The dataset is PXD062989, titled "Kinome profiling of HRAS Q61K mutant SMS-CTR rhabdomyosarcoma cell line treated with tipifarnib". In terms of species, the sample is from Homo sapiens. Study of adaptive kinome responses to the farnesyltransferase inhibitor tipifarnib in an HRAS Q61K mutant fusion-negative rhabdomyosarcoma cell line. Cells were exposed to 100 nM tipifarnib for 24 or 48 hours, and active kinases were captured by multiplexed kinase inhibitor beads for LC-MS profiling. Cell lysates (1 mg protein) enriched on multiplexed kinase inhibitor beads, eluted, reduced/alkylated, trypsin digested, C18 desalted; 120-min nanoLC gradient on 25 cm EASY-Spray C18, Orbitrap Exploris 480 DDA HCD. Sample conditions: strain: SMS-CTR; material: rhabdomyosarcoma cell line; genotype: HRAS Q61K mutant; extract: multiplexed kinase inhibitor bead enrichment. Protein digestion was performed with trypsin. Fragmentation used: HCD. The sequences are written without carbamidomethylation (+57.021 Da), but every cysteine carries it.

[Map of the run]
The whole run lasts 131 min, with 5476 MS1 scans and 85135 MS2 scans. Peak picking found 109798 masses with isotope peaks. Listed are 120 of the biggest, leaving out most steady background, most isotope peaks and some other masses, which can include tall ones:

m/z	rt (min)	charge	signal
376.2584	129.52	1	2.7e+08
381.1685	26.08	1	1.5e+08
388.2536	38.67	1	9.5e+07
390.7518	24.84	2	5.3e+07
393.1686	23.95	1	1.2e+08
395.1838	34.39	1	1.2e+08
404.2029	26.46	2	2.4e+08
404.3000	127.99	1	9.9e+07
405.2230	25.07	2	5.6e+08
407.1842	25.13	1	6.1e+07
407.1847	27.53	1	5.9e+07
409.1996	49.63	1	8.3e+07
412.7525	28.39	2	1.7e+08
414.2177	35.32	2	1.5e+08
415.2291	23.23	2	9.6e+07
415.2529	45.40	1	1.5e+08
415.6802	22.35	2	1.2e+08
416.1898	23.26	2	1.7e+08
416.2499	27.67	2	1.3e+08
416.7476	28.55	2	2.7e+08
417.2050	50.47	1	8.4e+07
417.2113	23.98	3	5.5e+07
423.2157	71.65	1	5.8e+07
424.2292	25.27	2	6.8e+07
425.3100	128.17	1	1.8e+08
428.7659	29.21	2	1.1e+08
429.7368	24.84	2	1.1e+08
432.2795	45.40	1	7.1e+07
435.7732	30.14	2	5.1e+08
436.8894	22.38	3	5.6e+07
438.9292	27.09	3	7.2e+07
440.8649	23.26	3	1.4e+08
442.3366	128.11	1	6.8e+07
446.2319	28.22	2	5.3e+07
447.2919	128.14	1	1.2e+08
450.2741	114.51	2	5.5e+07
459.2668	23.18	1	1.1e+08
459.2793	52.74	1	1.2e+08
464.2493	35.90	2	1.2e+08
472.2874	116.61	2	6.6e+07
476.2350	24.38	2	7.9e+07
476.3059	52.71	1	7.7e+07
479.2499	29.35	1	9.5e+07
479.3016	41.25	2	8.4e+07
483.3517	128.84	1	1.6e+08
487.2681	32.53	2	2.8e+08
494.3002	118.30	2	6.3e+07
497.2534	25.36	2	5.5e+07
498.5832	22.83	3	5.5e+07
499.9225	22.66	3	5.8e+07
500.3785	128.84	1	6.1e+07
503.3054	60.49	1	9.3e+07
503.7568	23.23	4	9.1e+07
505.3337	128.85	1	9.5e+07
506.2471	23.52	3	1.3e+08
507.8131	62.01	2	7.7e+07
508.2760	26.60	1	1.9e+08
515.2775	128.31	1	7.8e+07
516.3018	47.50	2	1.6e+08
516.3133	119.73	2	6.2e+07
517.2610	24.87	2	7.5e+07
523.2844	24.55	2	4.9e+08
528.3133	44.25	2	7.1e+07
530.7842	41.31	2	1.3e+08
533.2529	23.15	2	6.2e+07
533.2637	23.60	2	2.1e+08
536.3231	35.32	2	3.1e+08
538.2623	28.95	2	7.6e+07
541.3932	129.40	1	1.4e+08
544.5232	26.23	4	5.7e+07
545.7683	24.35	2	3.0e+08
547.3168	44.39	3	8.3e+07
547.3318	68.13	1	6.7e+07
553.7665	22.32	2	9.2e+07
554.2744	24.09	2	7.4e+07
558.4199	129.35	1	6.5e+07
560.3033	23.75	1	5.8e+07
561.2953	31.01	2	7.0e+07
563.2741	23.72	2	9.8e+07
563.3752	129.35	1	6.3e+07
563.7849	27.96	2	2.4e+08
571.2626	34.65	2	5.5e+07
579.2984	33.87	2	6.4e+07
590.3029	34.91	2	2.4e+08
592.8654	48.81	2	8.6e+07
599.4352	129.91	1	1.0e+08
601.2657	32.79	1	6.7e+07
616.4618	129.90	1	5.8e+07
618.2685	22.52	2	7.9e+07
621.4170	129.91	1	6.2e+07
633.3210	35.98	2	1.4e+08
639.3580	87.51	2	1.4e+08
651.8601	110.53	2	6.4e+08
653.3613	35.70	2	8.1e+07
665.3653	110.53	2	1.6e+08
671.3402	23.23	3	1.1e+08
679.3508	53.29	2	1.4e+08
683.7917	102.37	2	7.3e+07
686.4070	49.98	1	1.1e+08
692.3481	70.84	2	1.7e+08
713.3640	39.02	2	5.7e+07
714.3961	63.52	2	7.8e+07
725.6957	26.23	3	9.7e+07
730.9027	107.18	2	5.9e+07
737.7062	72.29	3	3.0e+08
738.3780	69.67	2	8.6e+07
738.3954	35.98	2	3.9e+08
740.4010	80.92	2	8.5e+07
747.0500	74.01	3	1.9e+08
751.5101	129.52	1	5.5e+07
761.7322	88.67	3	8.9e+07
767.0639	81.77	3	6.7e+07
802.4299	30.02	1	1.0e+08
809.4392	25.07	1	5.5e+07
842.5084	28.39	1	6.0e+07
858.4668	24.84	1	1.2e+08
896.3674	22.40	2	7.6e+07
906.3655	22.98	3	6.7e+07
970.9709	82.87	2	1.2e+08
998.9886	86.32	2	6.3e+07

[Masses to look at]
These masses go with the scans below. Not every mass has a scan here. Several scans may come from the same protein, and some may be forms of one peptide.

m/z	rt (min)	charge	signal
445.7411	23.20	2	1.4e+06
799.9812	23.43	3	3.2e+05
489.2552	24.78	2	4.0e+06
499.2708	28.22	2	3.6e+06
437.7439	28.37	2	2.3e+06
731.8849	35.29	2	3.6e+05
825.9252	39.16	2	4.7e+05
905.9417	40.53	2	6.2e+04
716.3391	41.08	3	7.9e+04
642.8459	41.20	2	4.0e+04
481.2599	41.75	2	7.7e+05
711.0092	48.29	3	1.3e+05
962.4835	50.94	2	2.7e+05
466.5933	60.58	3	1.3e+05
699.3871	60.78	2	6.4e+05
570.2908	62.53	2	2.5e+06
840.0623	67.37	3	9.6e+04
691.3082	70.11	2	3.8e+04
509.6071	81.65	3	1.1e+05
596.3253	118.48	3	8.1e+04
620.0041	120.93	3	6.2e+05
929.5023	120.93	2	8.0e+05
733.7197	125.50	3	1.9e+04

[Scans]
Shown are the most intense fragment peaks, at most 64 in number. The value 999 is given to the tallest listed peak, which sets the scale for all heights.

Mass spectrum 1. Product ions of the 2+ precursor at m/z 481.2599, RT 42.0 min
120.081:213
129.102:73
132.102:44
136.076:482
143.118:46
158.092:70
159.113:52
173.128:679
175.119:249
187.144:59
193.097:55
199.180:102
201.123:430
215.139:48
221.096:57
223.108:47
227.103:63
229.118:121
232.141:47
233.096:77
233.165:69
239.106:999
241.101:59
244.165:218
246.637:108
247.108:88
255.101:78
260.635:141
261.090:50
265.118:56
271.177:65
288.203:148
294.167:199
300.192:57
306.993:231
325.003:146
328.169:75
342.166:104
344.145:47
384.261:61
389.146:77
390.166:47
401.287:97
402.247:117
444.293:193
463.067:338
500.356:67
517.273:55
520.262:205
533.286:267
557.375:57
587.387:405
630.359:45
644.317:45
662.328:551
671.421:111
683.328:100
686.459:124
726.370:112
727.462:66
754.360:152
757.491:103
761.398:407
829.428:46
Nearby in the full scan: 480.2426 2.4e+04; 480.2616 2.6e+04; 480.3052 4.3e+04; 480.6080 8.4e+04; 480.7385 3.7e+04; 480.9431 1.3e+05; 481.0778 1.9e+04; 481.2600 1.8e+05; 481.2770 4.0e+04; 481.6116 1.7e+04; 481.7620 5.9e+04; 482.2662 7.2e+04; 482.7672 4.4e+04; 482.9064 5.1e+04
Peptide candidates:
1. SLVEMAVGR [0.99]
Protein: Dual specificity mitogen-activated protein kinase kinase 1 (MAP2K1, Q02750)
Interpreted peaks: y1 = 175.119; y2 = 232.141; y4 = 402.247; y5 = 533.286; y6 = 662.328; y7 = 761.398; b2 = 201.123; b3 = 300.192; y1-NH3 = 158.092; y6-H2O = 644.317; a2 = 173.128

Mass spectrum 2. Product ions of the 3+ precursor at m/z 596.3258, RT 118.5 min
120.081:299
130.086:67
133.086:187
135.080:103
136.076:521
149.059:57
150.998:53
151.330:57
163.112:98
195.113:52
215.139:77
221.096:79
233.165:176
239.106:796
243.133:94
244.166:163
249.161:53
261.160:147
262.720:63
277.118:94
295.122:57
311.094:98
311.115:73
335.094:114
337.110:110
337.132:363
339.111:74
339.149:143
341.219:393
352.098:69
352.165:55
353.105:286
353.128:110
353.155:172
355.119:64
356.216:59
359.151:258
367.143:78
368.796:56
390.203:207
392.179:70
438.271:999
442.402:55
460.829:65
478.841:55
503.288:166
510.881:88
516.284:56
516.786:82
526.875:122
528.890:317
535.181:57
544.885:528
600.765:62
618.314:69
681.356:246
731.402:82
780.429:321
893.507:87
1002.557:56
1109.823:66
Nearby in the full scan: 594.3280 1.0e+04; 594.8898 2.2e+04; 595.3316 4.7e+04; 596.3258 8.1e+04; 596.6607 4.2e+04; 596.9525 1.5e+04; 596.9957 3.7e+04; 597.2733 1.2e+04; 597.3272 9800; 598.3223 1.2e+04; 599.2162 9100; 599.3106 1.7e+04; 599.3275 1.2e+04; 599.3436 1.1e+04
Peptide candidates:
1. IFELLDYIVNEPPPK [0.99]
Protein: Dual specificity mitogen-activated protein kinase kinase 1 (MAP2K1, Q02750) (or a close relative)
Interpreted peaks: y2 = 244.166; y3 = 341.219; y4 = 438.271; y6 = 681.356; y7 = 780.429; y8 = 893.507; b2 = 261.160; b3 = 390.203; b4 = 503.288; b6 = 731.402; y1-NH3 = 130.086; a2 = 233.165; int ELL = 356.216; int LDY = 392.179; imm(F) = 120.081; imm(Y) = 136.076

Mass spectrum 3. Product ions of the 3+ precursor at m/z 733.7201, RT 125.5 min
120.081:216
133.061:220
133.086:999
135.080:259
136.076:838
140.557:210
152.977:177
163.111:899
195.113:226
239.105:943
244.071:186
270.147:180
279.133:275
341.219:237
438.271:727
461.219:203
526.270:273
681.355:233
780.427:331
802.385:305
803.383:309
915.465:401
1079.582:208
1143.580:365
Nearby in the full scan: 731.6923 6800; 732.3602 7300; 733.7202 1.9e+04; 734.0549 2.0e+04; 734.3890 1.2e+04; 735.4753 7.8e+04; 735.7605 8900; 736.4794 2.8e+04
Compared with scan 2, the neutral mass is about 412.18 Da heavier. Recurring here: that scan's y3, y4, y6 and y7. Moved by the same mass: that scan's b3 to 802.385 (b7 here), b4 to 915.465 (b8 here), b6 to 1143.580 (b10 here).
Peptide candidates:
1. PPM[Oxidation]AIFELLDYIVNEPPPK [0.99]
Protein: Dual specificity mitogen-activated protein kinase kinase 1 (MAP2K1, Q02750)
Interpreted peaks: y3 = 341.219; y4 = 438.271; y6 = 681.355; y7 = 780.427; b2 = 195.113; b5 = 526.270; b7 = 802.385; b8 = 915.465; b10 = 1143.580; b10-CH4SO = 1079.582; imm(F) = 120.081; imm(Y) = 136.076; b7 isotope = 803.383

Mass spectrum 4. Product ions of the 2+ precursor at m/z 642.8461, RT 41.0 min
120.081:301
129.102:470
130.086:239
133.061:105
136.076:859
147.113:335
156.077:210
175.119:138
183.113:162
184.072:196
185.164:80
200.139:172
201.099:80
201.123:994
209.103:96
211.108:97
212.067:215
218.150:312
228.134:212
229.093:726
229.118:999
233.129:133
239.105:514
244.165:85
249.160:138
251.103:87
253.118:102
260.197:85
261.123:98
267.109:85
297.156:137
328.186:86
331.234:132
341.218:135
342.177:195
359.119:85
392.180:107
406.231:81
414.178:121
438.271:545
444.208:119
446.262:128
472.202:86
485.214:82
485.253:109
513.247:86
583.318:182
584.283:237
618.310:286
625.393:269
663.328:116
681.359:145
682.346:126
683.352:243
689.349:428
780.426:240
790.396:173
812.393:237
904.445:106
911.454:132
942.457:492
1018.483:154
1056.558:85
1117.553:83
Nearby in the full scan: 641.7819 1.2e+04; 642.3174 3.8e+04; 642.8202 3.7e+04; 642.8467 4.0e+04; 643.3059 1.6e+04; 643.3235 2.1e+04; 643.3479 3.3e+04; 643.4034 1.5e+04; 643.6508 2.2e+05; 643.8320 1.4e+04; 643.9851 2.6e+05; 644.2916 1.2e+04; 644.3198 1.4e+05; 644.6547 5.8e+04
Compared with scan 2, this peptide measures about 502.28 Da lighter. Shared peaks include scan 2's y2, y3, y4, y6 and y7. Shifted by that mass: scan 2's b6 to 229.118 (b2 here).
Peptide candidates:
1. LDYIVNEPPPK [0.99]
Protein: Dual specificity mitogen-activated protein kinase kinase 1 (MAP2K1, Q02750) (or a close relative)
Interpreted peaks: y1 = 147.113; y2 = 244.165; y3 = 341.218; y4 = 438.271; y6 = 681.359; y7 = 780.426; y9 = 1056.558; b2 = 229.118; b3 = 392.180; y1-H2O = 129.102; y1-NH3 = 130.086; b2-H2O = 211.108; a2 = 201.123; imm(Y) = 136.076

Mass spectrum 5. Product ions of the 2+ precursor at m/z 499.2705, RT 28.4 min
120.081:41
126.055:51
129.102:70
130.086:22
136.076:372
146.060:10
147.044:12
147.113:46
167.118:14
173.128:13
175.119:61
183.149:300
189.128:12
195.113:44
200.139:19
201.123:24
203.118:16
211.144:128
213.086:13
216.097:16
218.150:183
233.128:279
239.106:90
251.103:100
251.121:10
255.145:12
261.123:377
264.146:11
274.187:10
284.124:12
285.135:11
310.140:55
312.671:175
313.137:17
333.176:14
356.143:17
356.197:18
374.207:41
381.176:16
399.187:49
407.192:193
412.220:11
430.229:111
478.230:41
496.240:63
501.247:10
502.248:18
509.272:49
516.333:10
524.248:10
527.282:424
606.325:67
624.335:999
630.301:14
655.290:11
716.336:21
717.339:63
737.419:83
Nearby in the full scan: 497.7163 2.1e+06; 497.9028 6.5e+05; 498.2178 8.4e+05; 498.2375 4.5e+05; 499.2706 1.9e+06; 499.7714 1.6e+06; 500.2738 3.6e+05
Peptide candidates:
1. YPIPPPDAK [0.99]
Protein: Dual specificity mitogen-activated protein kinase kinase 1 (MAP2K1, Q02750) (or a close relative)
Interpreted peaks: y1 = 147.113; y2 = 218.150; y3 = 333.176; y4 = 430.229; y5 = 527.282; y5^2+ = 264.146; y6 = 624.335; y6^2+ = 312.671; y7 = 737.419; b2 = 261.123; b3 = 374.207; y1-H2O = 129.102; y1-NH3 = 130.086; y2-H2O = 200.139; y2-NH3 = 201.123; y4-H2O = 412.220; y5-H2O = 509.272; y6-H2O = 606.325; b3-H2O = 356.197; a2 = 233.128; int PP-CO = 167.118; int PI-CO = 183.149; int PP = 195.113; int PI = 211.144; int PD = 213.086; int PDA = 284.124; int PPD = 310.140; int PPDA = 381.176; int PPPD = 407.192; int PPPDA = 478.230; imm(Y) = 136.076

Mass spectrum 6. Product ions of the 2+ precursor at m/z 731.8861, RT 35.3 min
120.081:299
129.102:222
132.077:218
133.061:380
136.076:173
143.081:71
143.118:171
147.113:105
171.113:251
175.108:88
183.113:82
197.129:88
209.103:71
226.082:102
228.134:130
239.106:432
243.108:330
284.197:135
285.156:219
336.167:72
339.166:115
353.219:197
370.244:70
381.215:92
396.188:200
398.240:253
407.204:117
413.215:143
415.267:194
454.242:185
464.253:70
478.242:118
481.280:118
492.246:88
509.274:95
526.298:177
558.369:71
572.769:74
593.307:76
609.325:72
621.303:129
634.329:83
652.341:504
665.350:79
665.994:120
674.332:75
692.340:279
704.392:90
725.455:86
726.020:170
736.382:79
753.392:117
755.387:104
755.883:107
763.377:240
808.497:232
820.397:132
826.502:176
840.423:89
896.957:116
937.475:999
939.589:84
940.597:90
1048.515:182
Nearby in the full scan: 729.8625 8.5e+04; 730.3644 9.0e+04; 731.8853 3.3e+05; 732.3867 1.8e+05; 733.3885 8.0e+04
Peptide candidates:
1. IGLNQPSTPTHAAGV [0.99]
Protein: Dual specificity mitogen-activated protein kinase kinase 1 (MAP2K1, Q02750)
Interpreted peaks: y2 = 175.108; y5 = 454.242; y7 = 652.341; y8 = 753.392; y9 = 840.423; y10 = 937.475; b2 = 171.113; b3 = 284.197; b4 = 398.240; b5 = 526.298; y3-H2O = 228.134; y7-H2O = 634.329; y11-NH3 = 1048.515; b4-NH3 = 381.215; b5-NH3 = 509.274; a2 = 143.118; a4 = 370.244; int GLN = 285.156; int PTH = 336.167; int PTHA = 407.204; int GLNQ = 413.215; int PTHAA = 478.242; int PSTPTH = 621.303

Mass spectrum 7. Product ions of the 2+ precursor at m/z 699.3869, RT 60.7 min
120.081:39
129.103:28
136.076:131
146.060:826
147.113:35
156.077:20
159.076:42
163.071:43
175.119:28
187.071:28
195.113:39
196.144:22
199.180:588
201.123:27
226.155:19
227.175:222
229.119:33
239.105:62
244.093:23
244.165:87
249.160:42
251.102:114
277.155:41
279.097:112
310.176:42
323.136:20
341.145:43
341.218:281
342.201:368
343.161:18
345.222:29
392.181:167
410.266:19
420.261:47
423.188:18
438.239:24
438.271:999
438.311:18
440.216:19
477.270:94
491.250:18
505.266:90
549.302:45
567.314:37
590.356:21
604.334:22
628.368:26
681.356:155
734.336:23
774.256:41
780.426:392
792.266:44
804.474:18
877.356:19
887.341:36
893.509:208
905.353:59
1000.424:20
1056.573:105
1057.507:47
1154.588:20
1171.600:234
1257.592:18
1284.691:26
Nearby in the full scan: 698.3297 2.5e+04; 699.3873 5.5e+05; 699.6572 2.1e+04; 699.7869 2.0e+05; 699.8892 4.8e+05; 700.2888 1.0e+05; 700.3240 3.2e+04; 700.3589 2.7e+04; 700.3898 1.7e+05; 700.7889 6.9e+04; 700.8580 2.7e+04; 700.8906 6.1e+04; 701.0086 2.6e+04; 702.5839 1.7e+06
Against scan 4, this peptide measures about 113.08 Da heavier. Shared peaks include scan 4's y1, y2, y3, y4, y6, y7 and y9. Moved by the same mass: scan 4's b2 to 342.201 (b3 here), b3 to 505.266 (b4 here).
Peptide candidates:
1. LLDYIVNEPPPK [0.99]
Protein: Dual specificity mitogen-activated protein kinase kinase 1 (MAP2K1, Q02750) (or a close relative)
Interpreted peaks: y1 = 147.113; y2 = 244.165; y3 = 341.218; y4 = 438.271; y5 = 567.314; y6 = 681.356; y7 = 780.426; y8 = 893.509; y9 = 1056.573; y10 = 1171.600; y11 = 1284.691; b2 = 227.175; b3 = 342.201; b4 = 505.266; y1-H2O = 129.103; y2-H2O = 226.155; y4-H2O = 420.261; y5-H2O = 549.302; a2 = 199.180; a4 = 477.270; int PP = 195.113; int LD-CO = 201.123; int LD = 229.119; int NE = 244.093; int YI-CO = 249.160; int DY-CO = 251.102; int YI = 277.155; int DY = 279.097; int NEP-H2O = 323.136; int NEP = 341.145; int VNE = 343.161; int LDY = 392.181; int VNEP = 440.216; int DYIV = 491.250; imm(Y) = 136.076

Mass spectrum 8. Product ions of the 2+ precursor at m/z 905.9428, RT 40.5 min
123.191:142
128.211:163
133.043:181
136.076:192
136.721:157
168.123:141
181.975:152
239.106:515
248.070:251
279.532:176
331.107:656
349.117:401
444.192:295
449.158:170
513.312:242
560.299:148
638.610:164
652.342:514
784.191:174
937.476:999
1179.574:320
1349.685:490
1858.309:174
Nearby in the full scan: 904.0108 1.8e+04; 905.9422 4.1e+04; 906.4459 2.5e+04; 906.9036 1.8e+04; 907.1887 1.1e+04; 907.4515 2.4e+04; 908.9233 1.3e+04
Peptide candidates:
1. CSTIGLNQPSTPTHAAGV [0.90]
Protein: Dual specificity mitogen-activated protein kinase kinase 1 (MAP2K1, Q02750)
Interpreted peaks: y7 = 652.342; y10 = 937.476; y12 = 1179.574; y14 = 1349.685; b2 = 248.070; b3 = 349.117; b3-H2O = 331.107; b4-H2O = 444.192; a1 = 133.043

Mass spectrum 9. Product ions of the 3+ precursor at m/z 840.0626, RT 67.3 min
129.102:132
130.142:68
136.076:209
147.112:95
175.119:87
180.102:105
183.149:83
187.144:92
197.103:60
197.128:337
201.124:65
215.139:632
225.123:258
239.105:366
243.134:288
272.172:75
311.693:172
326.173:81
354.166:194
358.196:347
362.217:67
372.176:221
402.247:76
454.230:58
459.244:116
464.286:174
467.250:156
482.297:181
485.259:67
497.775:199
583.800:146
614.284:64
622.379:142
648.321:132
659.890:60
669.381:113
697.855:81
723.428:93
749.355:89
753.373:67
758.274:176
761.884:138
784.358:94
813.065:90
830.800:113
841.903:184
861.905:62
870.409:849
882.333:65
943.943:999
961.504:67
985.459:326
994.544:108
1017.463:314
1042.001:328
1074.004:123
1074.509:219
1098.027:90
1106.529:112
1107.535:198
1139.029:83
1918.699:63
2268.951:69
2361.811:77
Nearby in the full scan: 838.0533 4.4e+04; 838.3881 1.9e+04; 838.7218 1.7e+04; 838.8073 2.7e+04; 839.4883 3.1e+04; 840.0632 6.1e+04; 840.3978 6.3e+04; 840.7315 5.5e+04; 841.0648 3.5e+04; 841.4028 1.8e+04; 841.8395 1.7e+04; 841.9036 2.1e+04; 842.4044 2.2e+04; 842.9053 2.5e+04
Peptide candidates:
1. ELELM[Oxidation]FGCQVEGDAAETPPRPR [0.99]
Protein: Dual specificity mitogen-activated protein kinase kinase 1 (MAP2K1, Q02750)
Interpreted peaks: y1 = 175.119; y2 = 272.172; y5 = 622.379; y5^2+ = 311.693; y6 = 723.428; y6^2+ = 362.217; y9 = 994.544; y9^2+ = 497.775; y11^2+ = 583.800; y12^2+ = 648.321; y13^2+ = 697.855; y14^2+ = 761.884; y15^2+ = 841.903; y16^2+ = 870.409; y17^2+ = 943.943; y18^2+ = 1017.463; y19^2+ = 1074.004; b2 = 243.134; b3 = 372.176; b4 = 485.259; y14-NH3^2+ = 753.373; y16-NH3^2+ = 861.905; y18-CH4SO^2+ = 985.459; y19-CH4SO^2+ = 1042.001; b2-H2O = 225.123; b3-H2O = 354.166; b4-H2O = 467.250; b5-H2O = 614.284; a2 = 215.139; y19^2+ isotope = 1074.509

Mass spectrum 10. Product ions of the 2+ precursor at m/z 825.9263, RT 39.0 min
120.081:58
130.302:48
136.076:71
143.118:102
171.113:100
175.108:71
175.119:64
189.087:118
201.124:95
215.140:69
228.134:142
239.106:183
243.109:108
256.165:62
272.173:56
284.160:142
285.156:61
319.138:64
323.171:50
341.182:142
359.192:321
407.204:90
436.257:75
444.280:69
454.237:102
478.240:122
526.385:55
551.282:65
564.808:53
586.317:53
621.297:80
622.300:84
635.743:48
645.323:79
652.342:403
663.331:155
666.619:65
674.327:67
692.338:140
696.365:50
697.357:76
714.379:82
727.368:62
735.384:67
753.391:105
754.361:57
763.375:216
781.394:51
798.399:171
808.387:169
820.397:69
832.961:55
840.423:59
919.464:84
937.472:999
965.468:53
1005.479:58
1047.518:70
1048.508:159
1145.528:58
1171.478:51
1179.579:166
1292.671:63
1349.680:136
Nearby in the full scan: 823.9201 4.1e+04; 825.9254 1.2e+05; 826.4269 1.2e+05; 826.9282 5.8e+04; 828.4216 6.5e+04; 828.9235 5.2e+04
Compared with scan 8, the neutral mass is about 160.03 Da lighter. Recurring here: scan 8's y7, y10, y12 and y14. Shifted by that mass: that scan's b3 to 189.087 (b2 here).
Peptide candidates:
1. STIGLNQPSTPTHAAGV [0.99]
Protein: Dual specificity mitogen-activated protein kinase kinase 1 (MAP2K1, Q02750)
Interpreted peaks: y2 = 175.108; y5 = 454.237; y7 = 652.342; y8 = 753.391; y9 = 840.423; y10 = 937.472; y12 = 1179.579; y13 = 1292.671; y14 = 1349.680; b2 = 189.087; b4 = 359.192; b6 = 586.317; b7 = 714.379; y3-H2O = 228.134; y8-H2O = 735.384; y10-H2O = 919.464; y11-H2O = 1047.518; y11-NH3 = 1048.508; b3-H2O = 284.160; b4-H2O = 341.182; b7-H2O = 696.365; b7-NH3 = 697.357; int IG-CO = 143.118; int IG = 171.113; int TI = 215.140; int NQ = 243.109; int GLN = 285.156; int PTHA = 407.204; int PTHAA = 478.240; int PSTPTH = 621.297

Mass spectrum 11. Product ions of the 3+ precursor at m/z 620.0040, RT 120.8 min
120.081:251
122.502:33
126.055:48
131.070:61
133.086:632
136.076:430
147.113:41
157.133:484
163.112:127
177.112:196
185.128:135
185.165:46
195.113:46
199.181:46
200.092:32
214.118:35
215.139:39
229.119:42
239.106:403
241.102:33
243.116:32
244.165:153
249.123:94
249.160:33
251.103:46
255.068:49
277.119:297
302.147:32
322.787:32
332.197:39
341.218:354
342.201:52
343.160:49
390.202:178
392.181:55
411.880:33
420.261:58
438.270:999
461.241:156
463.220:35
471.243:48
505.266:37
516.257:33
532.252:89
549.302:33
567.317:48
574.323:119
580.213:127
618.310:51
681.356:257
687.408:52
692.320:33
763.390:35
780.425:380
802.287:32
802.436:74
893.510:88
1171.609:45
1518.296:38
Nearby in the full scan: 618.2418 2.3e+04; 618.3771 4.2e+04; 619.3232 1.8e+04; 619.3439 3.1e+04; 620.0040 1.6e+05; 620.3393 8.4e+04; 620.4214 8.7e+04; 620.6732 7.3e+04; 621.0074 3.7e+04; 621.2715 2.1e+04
Compared with scan 2, the neutral mass is about 71.03 Da heavier. Recurring here: scan 2's y2, y3, y4, y6, y7 and y8. Shifted by that mass: scan 2's b2 to 332.197 (b3 here), b3 to 461.241 (b4 here), b4 to 574.323 (b5 here), b6 to 802.436 (b7 here).
Peptide candidates:
1. AIFELLDYIVNEPPPK [0.99]
Protein: Dual specificity mitogen-activated protein kinase kinase 1 (MAP2K1, Q02750) (or a close relative)
Interpreted peaks: y1 = 147.113; y2 = 244.165; y3 = 341.218; y4 = 438.270; y5 = 567.317; y6 = 681.356; y7 = 780.425; y8 = 893.510; y10 = 1171.609; b2 = 185.128; b3 = 332.197; b4 = 461.241; b5 = 574.323; b6 = 687.408; b7 = 802.436; y4-H2O = 420.261; y5-H2O = 549.302; a2 = 157.133; int PP = 195.113; int VN = 214.118; int LD = 229.119; int FE-CO = 249.123; int FE = 277.119; int LLD = 342.201; int VNE = 343.160; int IFE = 390.202; int LDY = 392.181; int ELLD = 471.243; int LLDY = 505.266; imm(F) = 120.081; imm(Y) = 136.076

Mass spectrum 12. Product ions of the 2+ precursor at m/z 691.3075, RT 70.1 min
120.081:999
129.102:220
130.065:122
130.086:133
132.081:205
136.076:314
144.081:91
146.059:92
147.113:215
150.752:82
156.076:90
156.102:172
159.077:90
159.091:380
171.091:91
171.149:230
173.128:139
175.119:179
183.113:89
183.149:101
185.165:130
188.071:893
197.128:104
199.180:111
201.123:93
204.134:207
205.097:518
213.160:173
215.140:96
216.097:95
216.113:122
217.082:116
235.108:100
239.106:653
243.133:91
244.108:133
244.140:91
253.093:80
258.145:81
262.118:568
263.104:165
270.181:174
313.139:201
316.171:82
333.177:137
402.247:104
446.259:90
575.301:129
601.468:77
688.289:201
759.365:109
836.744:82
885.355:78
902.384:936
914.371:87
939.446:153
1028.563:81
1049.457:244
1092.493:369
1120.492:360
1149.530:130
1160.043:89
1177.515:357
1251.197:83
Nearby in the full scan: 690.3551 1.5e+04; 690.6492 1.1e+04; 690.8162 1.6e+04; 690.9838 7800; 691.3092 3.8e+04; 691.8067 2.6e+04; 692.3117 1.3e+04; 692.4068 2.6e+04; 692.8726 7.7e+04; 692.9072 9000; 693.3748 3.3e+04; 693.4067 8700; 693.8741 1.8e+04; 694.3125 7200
Peptide candidates:
1. RSDAEEVDFAGW [0.99]
Protein: Dual specificity mitogen-activated protein kinase kinase 1 (MAP2K1, Q02750)
Interpreted peaks: y1 = 205.097; y2 = 262.118; b2 = 244.140; b6 = 688.289; b8 = 902.384; b9 = 1049.457; b10 = 1120.492; b11 = 1177.515; y2-H2O = 244.108; b8-NH3 = 885.355; a10 = 1092.493; imm(F) = 120.081; imm(W) = 159.091

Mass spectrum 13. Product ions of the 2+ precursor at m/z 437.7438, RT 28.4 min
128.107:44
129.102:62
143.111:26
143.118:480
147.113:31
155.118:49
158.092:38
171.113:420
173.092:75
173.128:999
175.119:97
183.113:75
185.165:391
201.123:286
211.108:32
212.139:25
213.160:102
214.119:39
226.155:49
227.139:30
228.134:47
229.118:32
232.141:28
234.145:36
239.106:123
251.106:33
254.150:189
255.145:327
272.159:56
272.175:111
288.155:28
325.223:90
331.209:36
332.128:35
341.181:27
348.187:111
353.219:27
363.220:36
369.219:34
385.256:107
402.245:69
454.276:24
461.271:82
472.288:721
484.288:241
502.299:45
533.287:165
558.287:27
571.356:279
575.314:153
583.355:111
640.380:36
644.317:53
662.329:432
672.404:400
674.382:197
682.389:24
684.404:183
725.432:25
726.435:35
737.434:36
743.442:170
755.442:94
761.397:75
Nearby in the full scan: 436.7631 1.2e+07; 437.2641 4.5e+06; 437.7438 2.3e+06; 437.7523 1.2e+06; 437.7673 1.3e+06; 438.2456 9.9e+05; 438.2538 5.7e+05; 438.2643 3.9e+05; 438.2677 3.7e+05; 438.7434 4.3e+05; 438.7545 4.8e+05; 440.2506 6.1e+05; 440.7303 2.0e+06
Relative to scan 1, this peptide measures about 87.03 Da lighter. Shared peaks include that scan's y1, y2, y4, y5, y6 and y7. Shifted by that mass: that scan's b3 to 213.160 (b2 here).
Peptide candidates:
1. LVEMAVGR [0.99]
Protein: Dual specificity mitogen-activated protein kinase kinase 1 (MAP2K1, Q02750)
Interpreted peaks: y1 = 175.119; y2 = 232.141; y3 = 331.209; y4 = 402.245; y5 = 533.287; y6 = 662.329; y7 = 761.397; b2 = 213.160; y1-NH3 = 158.092; y6-H2O = 644.317; a2 = 185.165

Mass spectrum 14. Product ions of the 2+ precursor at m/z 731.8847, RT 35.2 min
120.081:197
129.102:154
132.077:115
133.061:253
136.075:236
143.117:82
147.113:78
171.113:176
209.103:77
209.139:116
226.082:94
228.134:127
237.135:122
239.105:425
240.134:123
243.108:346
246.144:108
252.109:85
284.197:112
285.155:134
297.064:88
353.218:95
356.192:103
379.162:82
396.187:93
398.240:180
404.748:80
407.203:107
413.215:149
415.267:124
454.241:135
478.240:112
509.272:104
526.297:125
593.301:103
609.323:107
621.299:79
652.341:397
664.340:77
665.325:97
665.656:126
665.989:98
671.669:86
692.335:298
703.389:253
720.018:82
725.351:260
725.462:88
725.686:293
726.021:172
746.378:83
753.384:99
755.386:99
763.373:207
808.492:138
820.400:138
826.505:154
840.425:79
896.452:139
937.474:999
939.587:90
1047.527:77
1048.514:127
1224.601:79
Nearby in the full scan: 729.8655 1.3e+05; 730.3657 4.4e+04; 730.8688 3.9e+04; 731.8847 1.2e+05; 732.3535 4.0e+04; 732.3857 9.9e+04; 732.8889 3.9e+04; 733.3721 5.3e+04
The same precursor as scan 6 and at about the same time. The peaks in common include scan 6's b3, b4, b5, y5, y7, y8, y9 and y10.
Peptide candidates:
1. IGLNQPSTPTHAAGV [0.99]
Protein: Dual specificity mitogen-activated protein kinase kinase 1 (MAP2K1, Q02750)
Interpreted peaks: y3 = 246.144; y5 = 454.241; y7 = 652.341; y8 = 753.384; y9 = 840.425; y10 = 937.474; b2 = 171.113; b3 = 284.197; b4 = 398.240; b5 = 526.297; b12^2+ = 609.323; y3-H2O = 228.134; y11-H2O = 1047.527; y11-NH3 = 1048.514; b5-NH3 = 509.272; b14-H2O^2+ = 664.340; a2 = 143.117; int GLN = 285.155; int LNQ = 356.192; int PTHA = 407.203; int GLNQ = 413.215; int PTHAA = 478.240; int PSTPTH = 621.299

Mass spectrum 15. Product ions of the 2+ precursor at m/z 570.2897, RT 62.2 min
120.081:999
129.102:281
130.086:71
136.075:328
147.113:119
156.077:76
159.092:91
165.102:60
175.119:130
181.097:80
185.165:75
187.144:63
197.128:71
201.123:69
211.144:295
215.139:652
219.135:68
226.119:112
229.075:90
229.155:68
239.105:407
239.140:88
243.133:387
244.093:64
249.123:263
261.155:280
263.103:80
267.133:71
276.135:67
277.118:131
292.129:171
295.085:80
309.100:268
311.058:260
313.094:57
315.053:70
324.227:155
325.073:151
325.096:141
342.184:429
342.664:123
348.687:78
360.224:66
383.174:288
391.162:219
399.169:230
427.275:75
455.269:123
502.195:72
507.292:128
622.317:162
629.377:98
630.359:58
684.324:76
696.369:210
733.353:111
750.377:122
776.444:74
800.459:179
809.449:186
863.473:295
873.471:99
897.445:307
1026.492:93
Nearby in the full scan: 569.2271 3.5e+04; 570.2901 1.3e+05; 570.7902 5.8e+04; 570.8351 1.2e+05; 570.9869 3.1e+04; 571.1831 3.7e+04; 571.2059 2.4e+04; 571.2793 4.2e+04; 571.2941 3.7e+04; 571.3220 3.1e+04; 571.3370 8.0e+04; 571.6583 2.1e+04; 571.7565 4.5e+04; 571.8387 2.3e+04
Peptide candidates:
1. LEFQDFVNK [0.99]
Protein: Dual specificity mitogen-activated protein kinase kinase 1 (MAP2K1, Q02750)
Interpreted peaks: y1 = 147.113; y2 = 261.155; y3 = 360.224; y4 = 507.292; y5 = 622.317; y6 = 750.377; y7 = 897.445; y8 = 1026.492; b2 = 243.133; y1-H2O = 129.102; y1-NH3 = 130.086; y6-NH3 = 733.353; a2 = 215.139; int FQD = 391.162; imm(F) = 120.081

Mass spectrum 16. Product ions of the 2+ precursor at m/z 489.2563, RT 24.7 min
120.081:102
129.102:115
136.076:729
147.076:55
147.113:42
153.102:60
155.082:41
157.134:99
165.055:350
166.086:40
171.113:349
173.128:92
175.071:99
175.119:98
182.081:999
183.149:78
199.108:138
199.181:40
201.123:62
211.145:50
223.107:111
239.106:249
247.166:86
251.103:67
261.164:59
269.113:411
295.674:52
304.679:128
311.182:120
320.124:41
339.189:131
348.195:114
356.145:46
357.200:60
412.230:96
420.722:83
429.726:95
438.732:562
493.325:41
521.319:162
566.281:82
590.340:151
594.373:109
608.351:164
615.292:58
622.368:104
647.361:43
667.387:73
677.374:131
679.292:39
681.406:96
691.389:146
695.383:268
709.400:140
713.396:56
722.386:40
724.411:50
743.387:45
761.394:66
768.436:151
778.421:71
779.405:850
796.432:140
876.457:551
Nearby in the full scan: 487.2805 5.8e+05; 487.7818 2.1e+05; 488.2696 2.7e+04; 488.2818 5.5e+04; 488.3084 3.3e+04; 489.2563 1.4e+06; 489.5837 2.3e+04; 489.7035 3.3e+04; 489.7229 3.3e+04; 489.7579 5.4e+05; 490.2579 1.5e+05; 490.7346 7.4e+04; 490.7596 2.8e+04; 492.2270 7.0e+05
Peptide candidates:
1. TPGRPLSSY [0.99]
Protein: Dual specificity mitogen-activated protein kinase kinase 1 (MAP2K1, Q02750)
Interpreted peaks: y1 = 182.081; y2 = 269.113; y3 = 356.145; y5 = 566.281; y6 = 722.386; y7 = 779.405; y8 = 876.457; y8^2+ = 438.732; b2 = 199.108; b4 = 412.230; b6 = 622.368; b7 = 709.400; b8 = 796.432; y2-H2O = 251.103; y7-H2O = 761.394; y8-H2O^2+ = 429.726; b7-H2O = 691.389; b8-H2O = 778.421; a2 = 171.113; a6 = 594.373; a7 = 681.406; a8 = 768.436; int SS-CO = 147.076; int PG = 155.082; int LS-CO = 173.128; int SS = 175.071; int PL-CO = 183.149; int LS = 201.123; int PL = 211.145; int PGR = 311.182; int PGRPL = 521.319; int PGRPLS = 608.351; imm(Y) = 136.076

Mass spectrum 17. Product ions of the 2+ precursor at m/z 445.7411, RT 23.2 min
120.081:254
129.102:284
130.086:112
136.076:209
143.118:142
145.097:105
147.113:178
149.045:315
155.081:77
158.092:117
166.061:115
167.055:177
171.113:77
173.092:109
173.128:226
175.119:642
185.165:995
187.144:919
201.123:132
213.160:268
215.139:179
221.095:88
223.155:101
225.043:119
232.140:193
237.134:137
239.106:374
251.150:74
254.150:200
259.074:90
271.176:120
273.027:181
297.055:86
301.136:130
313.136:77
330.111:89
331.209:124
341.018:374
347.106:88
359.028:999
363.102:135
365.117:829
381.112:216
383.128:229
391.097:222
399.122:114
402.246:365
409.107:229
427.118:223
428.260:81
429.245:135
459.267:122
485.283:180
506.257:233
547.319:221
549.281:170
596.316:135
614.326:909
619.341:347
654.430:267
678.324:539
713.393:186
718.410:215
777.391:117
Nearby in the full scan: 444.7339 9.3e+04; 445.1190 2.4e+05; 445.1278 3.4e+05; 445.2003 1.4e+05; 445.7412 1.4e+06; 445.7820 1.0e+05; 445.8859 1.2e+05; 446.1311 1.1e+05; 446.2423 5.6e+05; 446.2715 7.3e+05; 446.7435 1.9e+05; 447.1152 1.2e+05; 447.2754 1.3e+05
Compared with scan 13, this peptide measures about 15.99 Da heavier. Recurring here: that scan's b2, y1, y2, y3 and y4. Moved by the same mass: that scan's y5 to 549.281, y6 to 678.324, y7 to 777.391.
Peptide candidates:
1. LVEM[Oxidation]AVGR [0.99]
Protein: Dual specificity mitogen-activated protein kinase kinase 1 (MAP2K1, Q02750)
Interpreted peaks: y1 = 175.119; y2 = 232.140; y3 = 331.209; y4 = 402.246; y5 = 549.281; y6 = 678.324; y7 = 777.391; b2 = 213.160; y1-NH3 = 158.092; y5-CH4SO = 485.283; y6-CH4SO = 614.326; y7-CH4SO = 713.393; a2 = 185.165

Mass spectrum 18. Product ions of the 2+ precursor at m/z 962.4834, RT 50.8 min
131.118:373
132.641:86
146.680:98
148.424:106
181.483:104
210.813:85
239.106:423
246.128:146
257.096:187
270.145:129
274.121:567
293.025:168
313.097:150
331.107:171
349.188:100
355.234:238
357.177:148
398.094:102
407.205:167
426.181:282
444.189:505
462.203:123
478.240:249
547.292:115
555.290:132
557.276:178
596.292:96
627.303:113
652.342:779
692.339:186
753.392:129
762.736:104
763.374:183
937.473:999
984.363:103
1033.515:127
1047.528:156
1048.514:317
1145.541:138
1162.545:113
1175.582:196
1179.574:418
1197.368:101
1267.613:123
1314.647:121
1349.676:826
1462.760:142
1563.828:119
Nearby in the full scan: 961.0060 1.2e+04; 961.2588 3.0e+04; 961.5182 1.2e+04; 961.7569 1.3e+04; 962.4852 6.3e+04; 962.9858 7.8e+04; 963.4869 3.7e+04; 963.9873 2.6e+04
Relative to scan 8, this peptide measures about 113.08 Da heavier. Recurring here: scan 8's y7, y10, y12 and y14. Moved by the same mass: that scan's b3 to 462.203 (b4 here).
Peptide candidates:
1. LCSTIGLNQPSTPTHAAGV [0.99]
Protein: Dual specificity mitogen-activated protein kinase kinase 1 (MAP2K1, Q02750)
Interpreted peaks: y6 = 555.290; y7 = 652.342; y8 = 753.392; y10 = 937.473; y12 = 1179.574; y14 = 1349.676; y15 = 1462.760; y16 = 1563.828; b2 = 274.121; b4 = 462.203; y11-H2O = 1047.528; y11-NH3 = 1048.514; y12-NH3 = 1162.545; b4-H2O = 444.189; b5-H2O = 557.276; a2 = 246.128; int PTHA = 407.205; int PTHAA = 478.240

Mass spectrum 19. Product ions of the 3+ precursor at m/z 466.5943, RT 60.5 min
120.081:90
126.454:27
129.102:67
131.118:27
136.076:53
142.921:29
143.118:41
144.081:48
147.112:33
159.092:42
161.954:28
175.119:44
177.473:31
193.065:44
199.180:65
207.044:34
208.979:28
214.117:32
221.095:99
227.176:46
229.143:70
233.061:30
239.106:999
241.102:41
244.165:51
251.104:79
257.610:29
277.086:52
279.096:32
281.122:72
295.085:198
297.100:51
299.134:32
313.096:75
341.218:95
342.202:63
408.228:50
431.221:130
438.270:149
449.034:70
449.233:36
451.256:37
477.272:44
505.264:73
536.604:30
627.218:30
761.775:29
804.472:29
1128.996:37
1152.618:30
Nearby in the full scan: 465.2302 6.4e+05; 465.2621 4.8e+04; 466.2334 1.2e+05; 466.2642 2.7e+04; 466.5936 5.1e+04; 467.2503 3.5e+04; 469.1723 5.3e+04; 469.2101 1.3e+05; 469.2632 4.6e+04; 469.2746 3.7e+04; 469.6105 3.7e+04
The same neutral mass as scan 7, at another charge and at about the same time. Recurring here: that scan's b2, b3, b4, y1, y2, y3 and y4.
Peptide candidates:
1. LLDYIVNEPPPK [0.99]
Protein: Dual specificity mitogen-activated protein kinase kinase 1 (MAP2K1, Q02750) (or a close relative)
Interpreted peaks: y1 = 147.112; y2 = 244.165; y3 = 341.218; y4 = 438.270; b2 = 227.176; b3 = 342.202; b4 = 505.264; y1-H2O = 129.102; a2 = 199.180; a4 = 477.272; imm(Y) = 136.076

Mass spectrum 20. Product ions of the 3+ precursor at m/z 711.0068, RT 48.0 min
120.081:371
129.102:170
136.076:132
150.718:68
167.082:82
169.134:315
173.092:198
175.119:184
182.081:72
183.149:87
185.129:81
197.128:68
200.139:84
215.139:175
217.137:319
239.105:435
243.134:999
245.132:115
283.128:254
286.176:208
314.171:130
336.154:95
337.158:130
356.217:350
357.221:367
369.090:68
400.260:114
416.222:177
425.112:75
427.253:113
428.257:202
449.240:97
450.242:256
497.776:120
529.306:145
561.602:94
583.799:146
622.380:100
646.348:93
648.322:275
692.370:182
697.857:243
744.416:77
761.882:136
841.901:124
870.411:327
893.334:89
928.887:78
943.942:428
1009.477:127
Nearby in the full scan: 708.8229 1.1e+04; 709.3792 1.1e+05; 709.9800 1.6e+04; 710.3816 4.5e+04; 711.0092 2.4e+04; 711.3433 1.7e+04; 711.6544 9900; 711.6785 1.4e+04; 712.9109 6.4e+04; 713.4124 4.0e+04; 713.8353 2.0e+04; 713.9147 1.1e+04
Relative to scan 9, this peptide measures about 387.17 Da lighter. The peaks in common include that scan's y9^2+, y11^2+, y12^2+, y13^2+, y14^2+, y15^2+, y16^2+ and y17^2+.
Peptide candidates:
1. LMFGCQVEGDAAETPPRPR [0.99]
Protein: Dual specificity mitogen-activated protein kinase kinase 1 (MAP2K1, Q02750)
Interpreted peaks: y1 = 175.119; y5 = 622.380; y9^2+ = 497.776; y11^2+ = 583.799; y12^2+ = 648.322; y13^2+ = 697.857; y14^2+ = 761.882; y15^2+ = 841.901; y16^2+ = 870.411; y17^2+ = 943.942; y18^2+ = 1009.477; b2 = 245.132; a2 = 217.137; imm(F) = 120.081

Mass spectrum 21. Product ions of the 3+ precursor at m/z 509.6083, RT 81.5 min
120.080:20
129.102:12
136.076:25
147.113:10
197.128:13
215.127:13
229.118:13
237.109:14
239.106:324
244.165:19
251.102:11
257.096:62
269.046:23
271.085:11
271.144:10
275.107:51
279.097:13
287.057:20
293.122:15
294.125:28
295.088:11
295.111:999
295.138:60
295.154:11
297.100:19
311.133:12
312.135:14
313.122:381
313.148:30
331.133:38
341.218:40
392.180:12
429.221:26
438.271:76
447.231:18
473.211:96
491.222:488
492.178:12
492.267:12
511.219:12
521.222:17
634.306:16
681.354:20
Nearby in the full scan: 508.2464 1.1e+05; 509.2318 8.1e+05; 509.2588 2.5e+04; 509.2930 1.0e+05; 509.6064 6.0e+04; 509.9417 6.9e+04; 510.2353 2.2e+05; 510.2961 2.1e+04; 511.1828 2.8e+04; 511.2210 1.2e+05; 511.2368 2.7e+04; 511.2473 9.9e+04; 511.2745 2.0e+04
Against scan 19, the neutral mass is about 129.04 Da heavier. The peaks in common include scan 19's y1, y2, y3 and y4. Moved by the same mass: that scan's b4 to 634.306 (b5 here).
Peptide candidates:
1. ELLDYIVNEPPPK [0.80]
Protein: Dual specificity mitogen-activated protein kinase kinase 1 (MAP2K1, Q02750) (or a close relative), if the peptide is right
Interpreted peaks: y1 = 147.113; y2 = 244.165; y3 = 341.218; y4 = 438.271; y6 = 681.354; b5 = 634.306; y1-H2O = 129.102; imm(Y) = 136.076

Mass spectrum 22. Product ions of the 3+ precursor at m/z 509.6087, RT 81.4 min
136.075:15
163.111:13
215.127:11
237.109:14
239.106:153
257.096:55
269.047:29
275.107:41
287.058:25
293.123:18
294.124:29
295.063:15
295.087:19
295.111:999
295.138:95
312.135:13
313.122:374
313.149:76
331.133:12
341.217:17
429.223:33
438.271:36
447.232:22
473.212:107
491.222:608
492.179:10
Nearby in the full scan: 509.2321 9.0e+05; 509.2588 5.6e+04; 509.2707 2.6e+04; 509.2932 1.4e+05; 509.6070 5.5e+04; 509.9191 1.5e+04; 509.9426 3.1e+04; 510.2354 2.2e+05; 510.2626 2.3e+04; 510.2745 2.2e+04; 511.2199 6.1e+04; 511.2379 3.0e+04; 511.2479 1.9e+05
Peptide candidates:
1. ELLDYIVNEPPPK [0.40]
Protein: Dual specificity mitogen-activated protein kinase kinase 1 (MAP2K1, Q02750) (or a close relative), if the peptide is right
Interpreted peaks: y3 = 341.217; y4 = 438.271; imm(Y) = 136.075

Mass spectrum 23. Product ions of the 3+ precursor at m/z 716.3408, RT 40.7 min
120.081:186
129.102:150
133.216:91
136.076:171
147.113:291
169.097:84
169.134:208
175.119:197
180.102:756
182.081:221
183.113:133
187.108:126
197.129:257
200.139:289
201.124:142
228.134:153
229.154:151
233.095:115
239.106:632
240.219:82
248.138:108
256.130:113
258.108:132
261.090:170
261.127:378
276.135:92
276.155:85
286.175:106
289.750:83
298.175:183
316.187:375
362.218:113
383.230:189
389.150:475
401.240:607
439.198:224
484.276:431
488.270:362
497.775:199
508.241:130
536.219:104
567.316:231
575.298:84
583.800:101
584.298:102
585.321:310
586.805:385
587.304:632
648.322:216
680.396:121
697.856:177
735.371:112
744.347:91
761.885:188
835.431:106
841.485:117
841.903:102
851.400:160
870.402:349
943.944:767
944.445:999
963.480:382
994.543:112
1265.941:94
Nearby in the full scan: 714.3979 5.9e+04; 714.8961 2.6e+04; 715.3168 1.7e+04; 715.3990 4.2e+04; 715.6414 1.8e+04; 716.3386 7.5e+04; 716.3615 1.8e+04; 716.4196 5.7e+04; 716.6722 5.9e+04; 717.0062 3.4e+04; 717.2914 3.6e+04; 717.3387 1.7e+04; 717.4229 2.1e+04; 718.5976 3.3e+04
Against scan 20, this peptide measures about 16.00 Da heavier. Recurring here: scan 20's y1, y9^2+, y11^2+, y12^2+, y13^2+, y14^2+, y15^2+ and y17^2+. Moved by the same mass: that scan's b2 to 261.127.
Peptide candidates:
1. LM[Oxidation]FGCQVEGDAAETPPRPR [0.99]
Protein: Dual specificity mitogen-activated protein kinase kinase 1 (MAP2K1, Q02750)
Interpreted peaks: y1 = 175.119; y6^2+ = 362.218; y9 = 994.543; y9^2+ = 497.775; y11^2+ = 583.800; y12^2+ = 648.322; y13^2+ = 697.856; y14^2+ = 761.885; y15^2+ = 841.903; y17^2+ = 943.944; b2 = 261.127; b2-CH4SO = 197.129; int DAA = 258.108; imm(F) = 120.081; y11^2+ isotope = 584.298; y17^2+ isotope = 944.445

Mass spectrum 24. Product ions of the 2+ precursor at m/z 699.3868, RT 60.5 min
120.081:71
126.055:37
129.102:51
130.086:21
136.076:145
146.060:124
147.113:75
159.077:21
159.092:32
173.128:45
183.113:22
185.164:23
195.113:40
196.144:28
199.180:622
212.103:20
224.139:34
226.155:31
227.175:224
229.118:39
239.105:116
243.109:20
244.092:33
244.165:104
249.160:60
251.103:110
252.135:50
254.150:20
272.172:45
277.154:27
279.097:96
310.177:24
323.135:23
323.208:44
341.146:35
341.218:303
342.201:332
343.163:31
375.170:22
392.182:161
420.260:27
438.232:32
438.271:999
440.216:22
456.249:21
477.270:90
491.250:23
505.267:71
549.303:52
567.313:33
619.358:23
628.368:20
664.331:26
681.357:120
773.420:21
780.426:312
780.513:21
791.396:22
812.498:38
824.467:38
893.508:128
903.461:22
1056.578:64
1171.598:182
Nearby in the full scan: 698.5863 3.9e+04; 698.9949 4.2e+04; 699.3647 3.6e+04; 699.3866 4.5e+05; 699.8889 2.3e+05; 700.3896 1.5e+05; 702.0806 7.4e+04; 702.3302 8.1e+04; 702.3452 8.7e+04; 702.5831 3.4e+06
Same precursor as scan 7 and at about the same time. Recurring here: scan 7's y3, y4, y5, y6, y7, y8, y9 and y10.
Peptide candidates:
1. LLDYIVNEPPPK [0.99]
Protein: Dual specificity mitogen-activated protein kinase kinase 1 (MAP2K1, Q02750) (or a close relative)
Interpreted peaks: y1 = 147.113; y2 = 244.165; y3 = 341.218; y4 = 438.271; y5 = 567.313; y6 = 681.357; y7 = 780.426; y8 = 893.508; y9 = 1056.578; y10 = 1171.598; b2 = 227.175; b3 = 342.201; b4 = 505.267; y1-H2O = 129.102; y1-NH3 = 130.086; y2-H2O = 226.155; y3-H2O = 323.208; y4-H2O = 420.260; y5-H2O = 549.303; y6-NH3 = 664.331; a2 = 199.180; a4 = 477.270; int PP = 195.113; int LD = 229.118; int NE = 244.092; int YI-CO = 249.160; int DY-CO = 251.103; int YI = 277.154; int DY = 279.097; int NEP-H2O = 323.135; int NEP = 341.146; int VNE = 343.163; int LDY = 392.182; int VNEP = 440.216; int IVNE = 456.249; int DYIV = 491.250; imm(Y) = 136.076

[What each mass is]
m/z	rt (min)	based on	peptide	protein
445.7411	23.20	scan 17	LVEM[Oxidation]AVGR	MAP2K1
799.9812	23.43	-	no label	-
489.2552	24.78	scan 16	TPGRPLSSY	MAP2K1
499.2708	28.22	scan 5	YPIPPPDAK	MAP2K1 (or a close relative)
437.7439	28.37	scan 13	LVEMAVGR	MAP2K1
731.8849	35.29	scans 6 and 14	IGLNQPSTPTHAAGV	MAP2K1
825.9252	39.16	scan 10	STIGLNQPSTPTHAAGV	MAP2K1
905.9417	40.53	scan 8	CSTIGLNQPSTPTHAAGV	MAP2K1
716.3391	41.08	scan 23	LM[Oxidation]FGCQVEGDAAETPPRPR	MAP2K1
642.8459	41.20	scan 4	LDYIVNEPPPK	MAP2K1 (or a close relative)
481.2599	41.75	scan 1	SLVEMAVGR	MAP2K1
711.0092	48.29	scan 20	LMFGCQVEGDAAETPPRPR	MAP2K1
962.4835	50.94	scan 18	LCSTIGLNQPSTPTHAAGV	MAP2K1
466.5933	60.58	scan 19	LLDYIVNEPPPK	MAP2K1 (or a close relative)
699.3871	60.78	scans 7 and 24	LLDYIVNEPPPK	MAP2K1 (or a close relative)
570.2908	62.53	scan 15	LEFQDFVNK	MAP2K1
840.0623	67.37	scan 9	ELELM[Oxidation]FGCQVEGDAAETPPRPR	MAP2K1
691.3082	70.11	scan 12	RSDAEEVDFAGW	MAP2K1
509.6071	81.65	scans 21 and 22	ELLDYIVNEPPPK (uncertain)	MAP2K1 (or a close relative), if the peptide is right
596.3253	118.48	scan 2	IFELLDYIVNEPPPK	MAP2K1 (or a close relative)
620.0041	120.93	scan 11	AIFELLDYIVNEPPPK	MAP2K1 (or a close relative)
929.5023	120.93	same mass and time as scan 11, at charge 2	AIFELLDYIVNEPPPK	MAP2K1 (or a close relative)
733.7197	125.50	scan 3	PPM[Oxidation]AIFELLDYIVNEPPPK	MAP2K1

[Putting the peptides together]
- Scans 1, 2, 3, 4, 5, 6, 7, 8, 9, 10, 11, 12, 13, 14, 15, 16, 17, 18, 19, 20, 23 and 24: 17 peptides of Dual specificity mitogen-activated protein kinase kinase 1 (MAP2K1, Q02750). These scans cover residues 252-300, 306-324, 332-340 and 363-393 of its 393 residues. 5 of the peptides could also come from a close relative. Scans 21 and 22 may belong here too.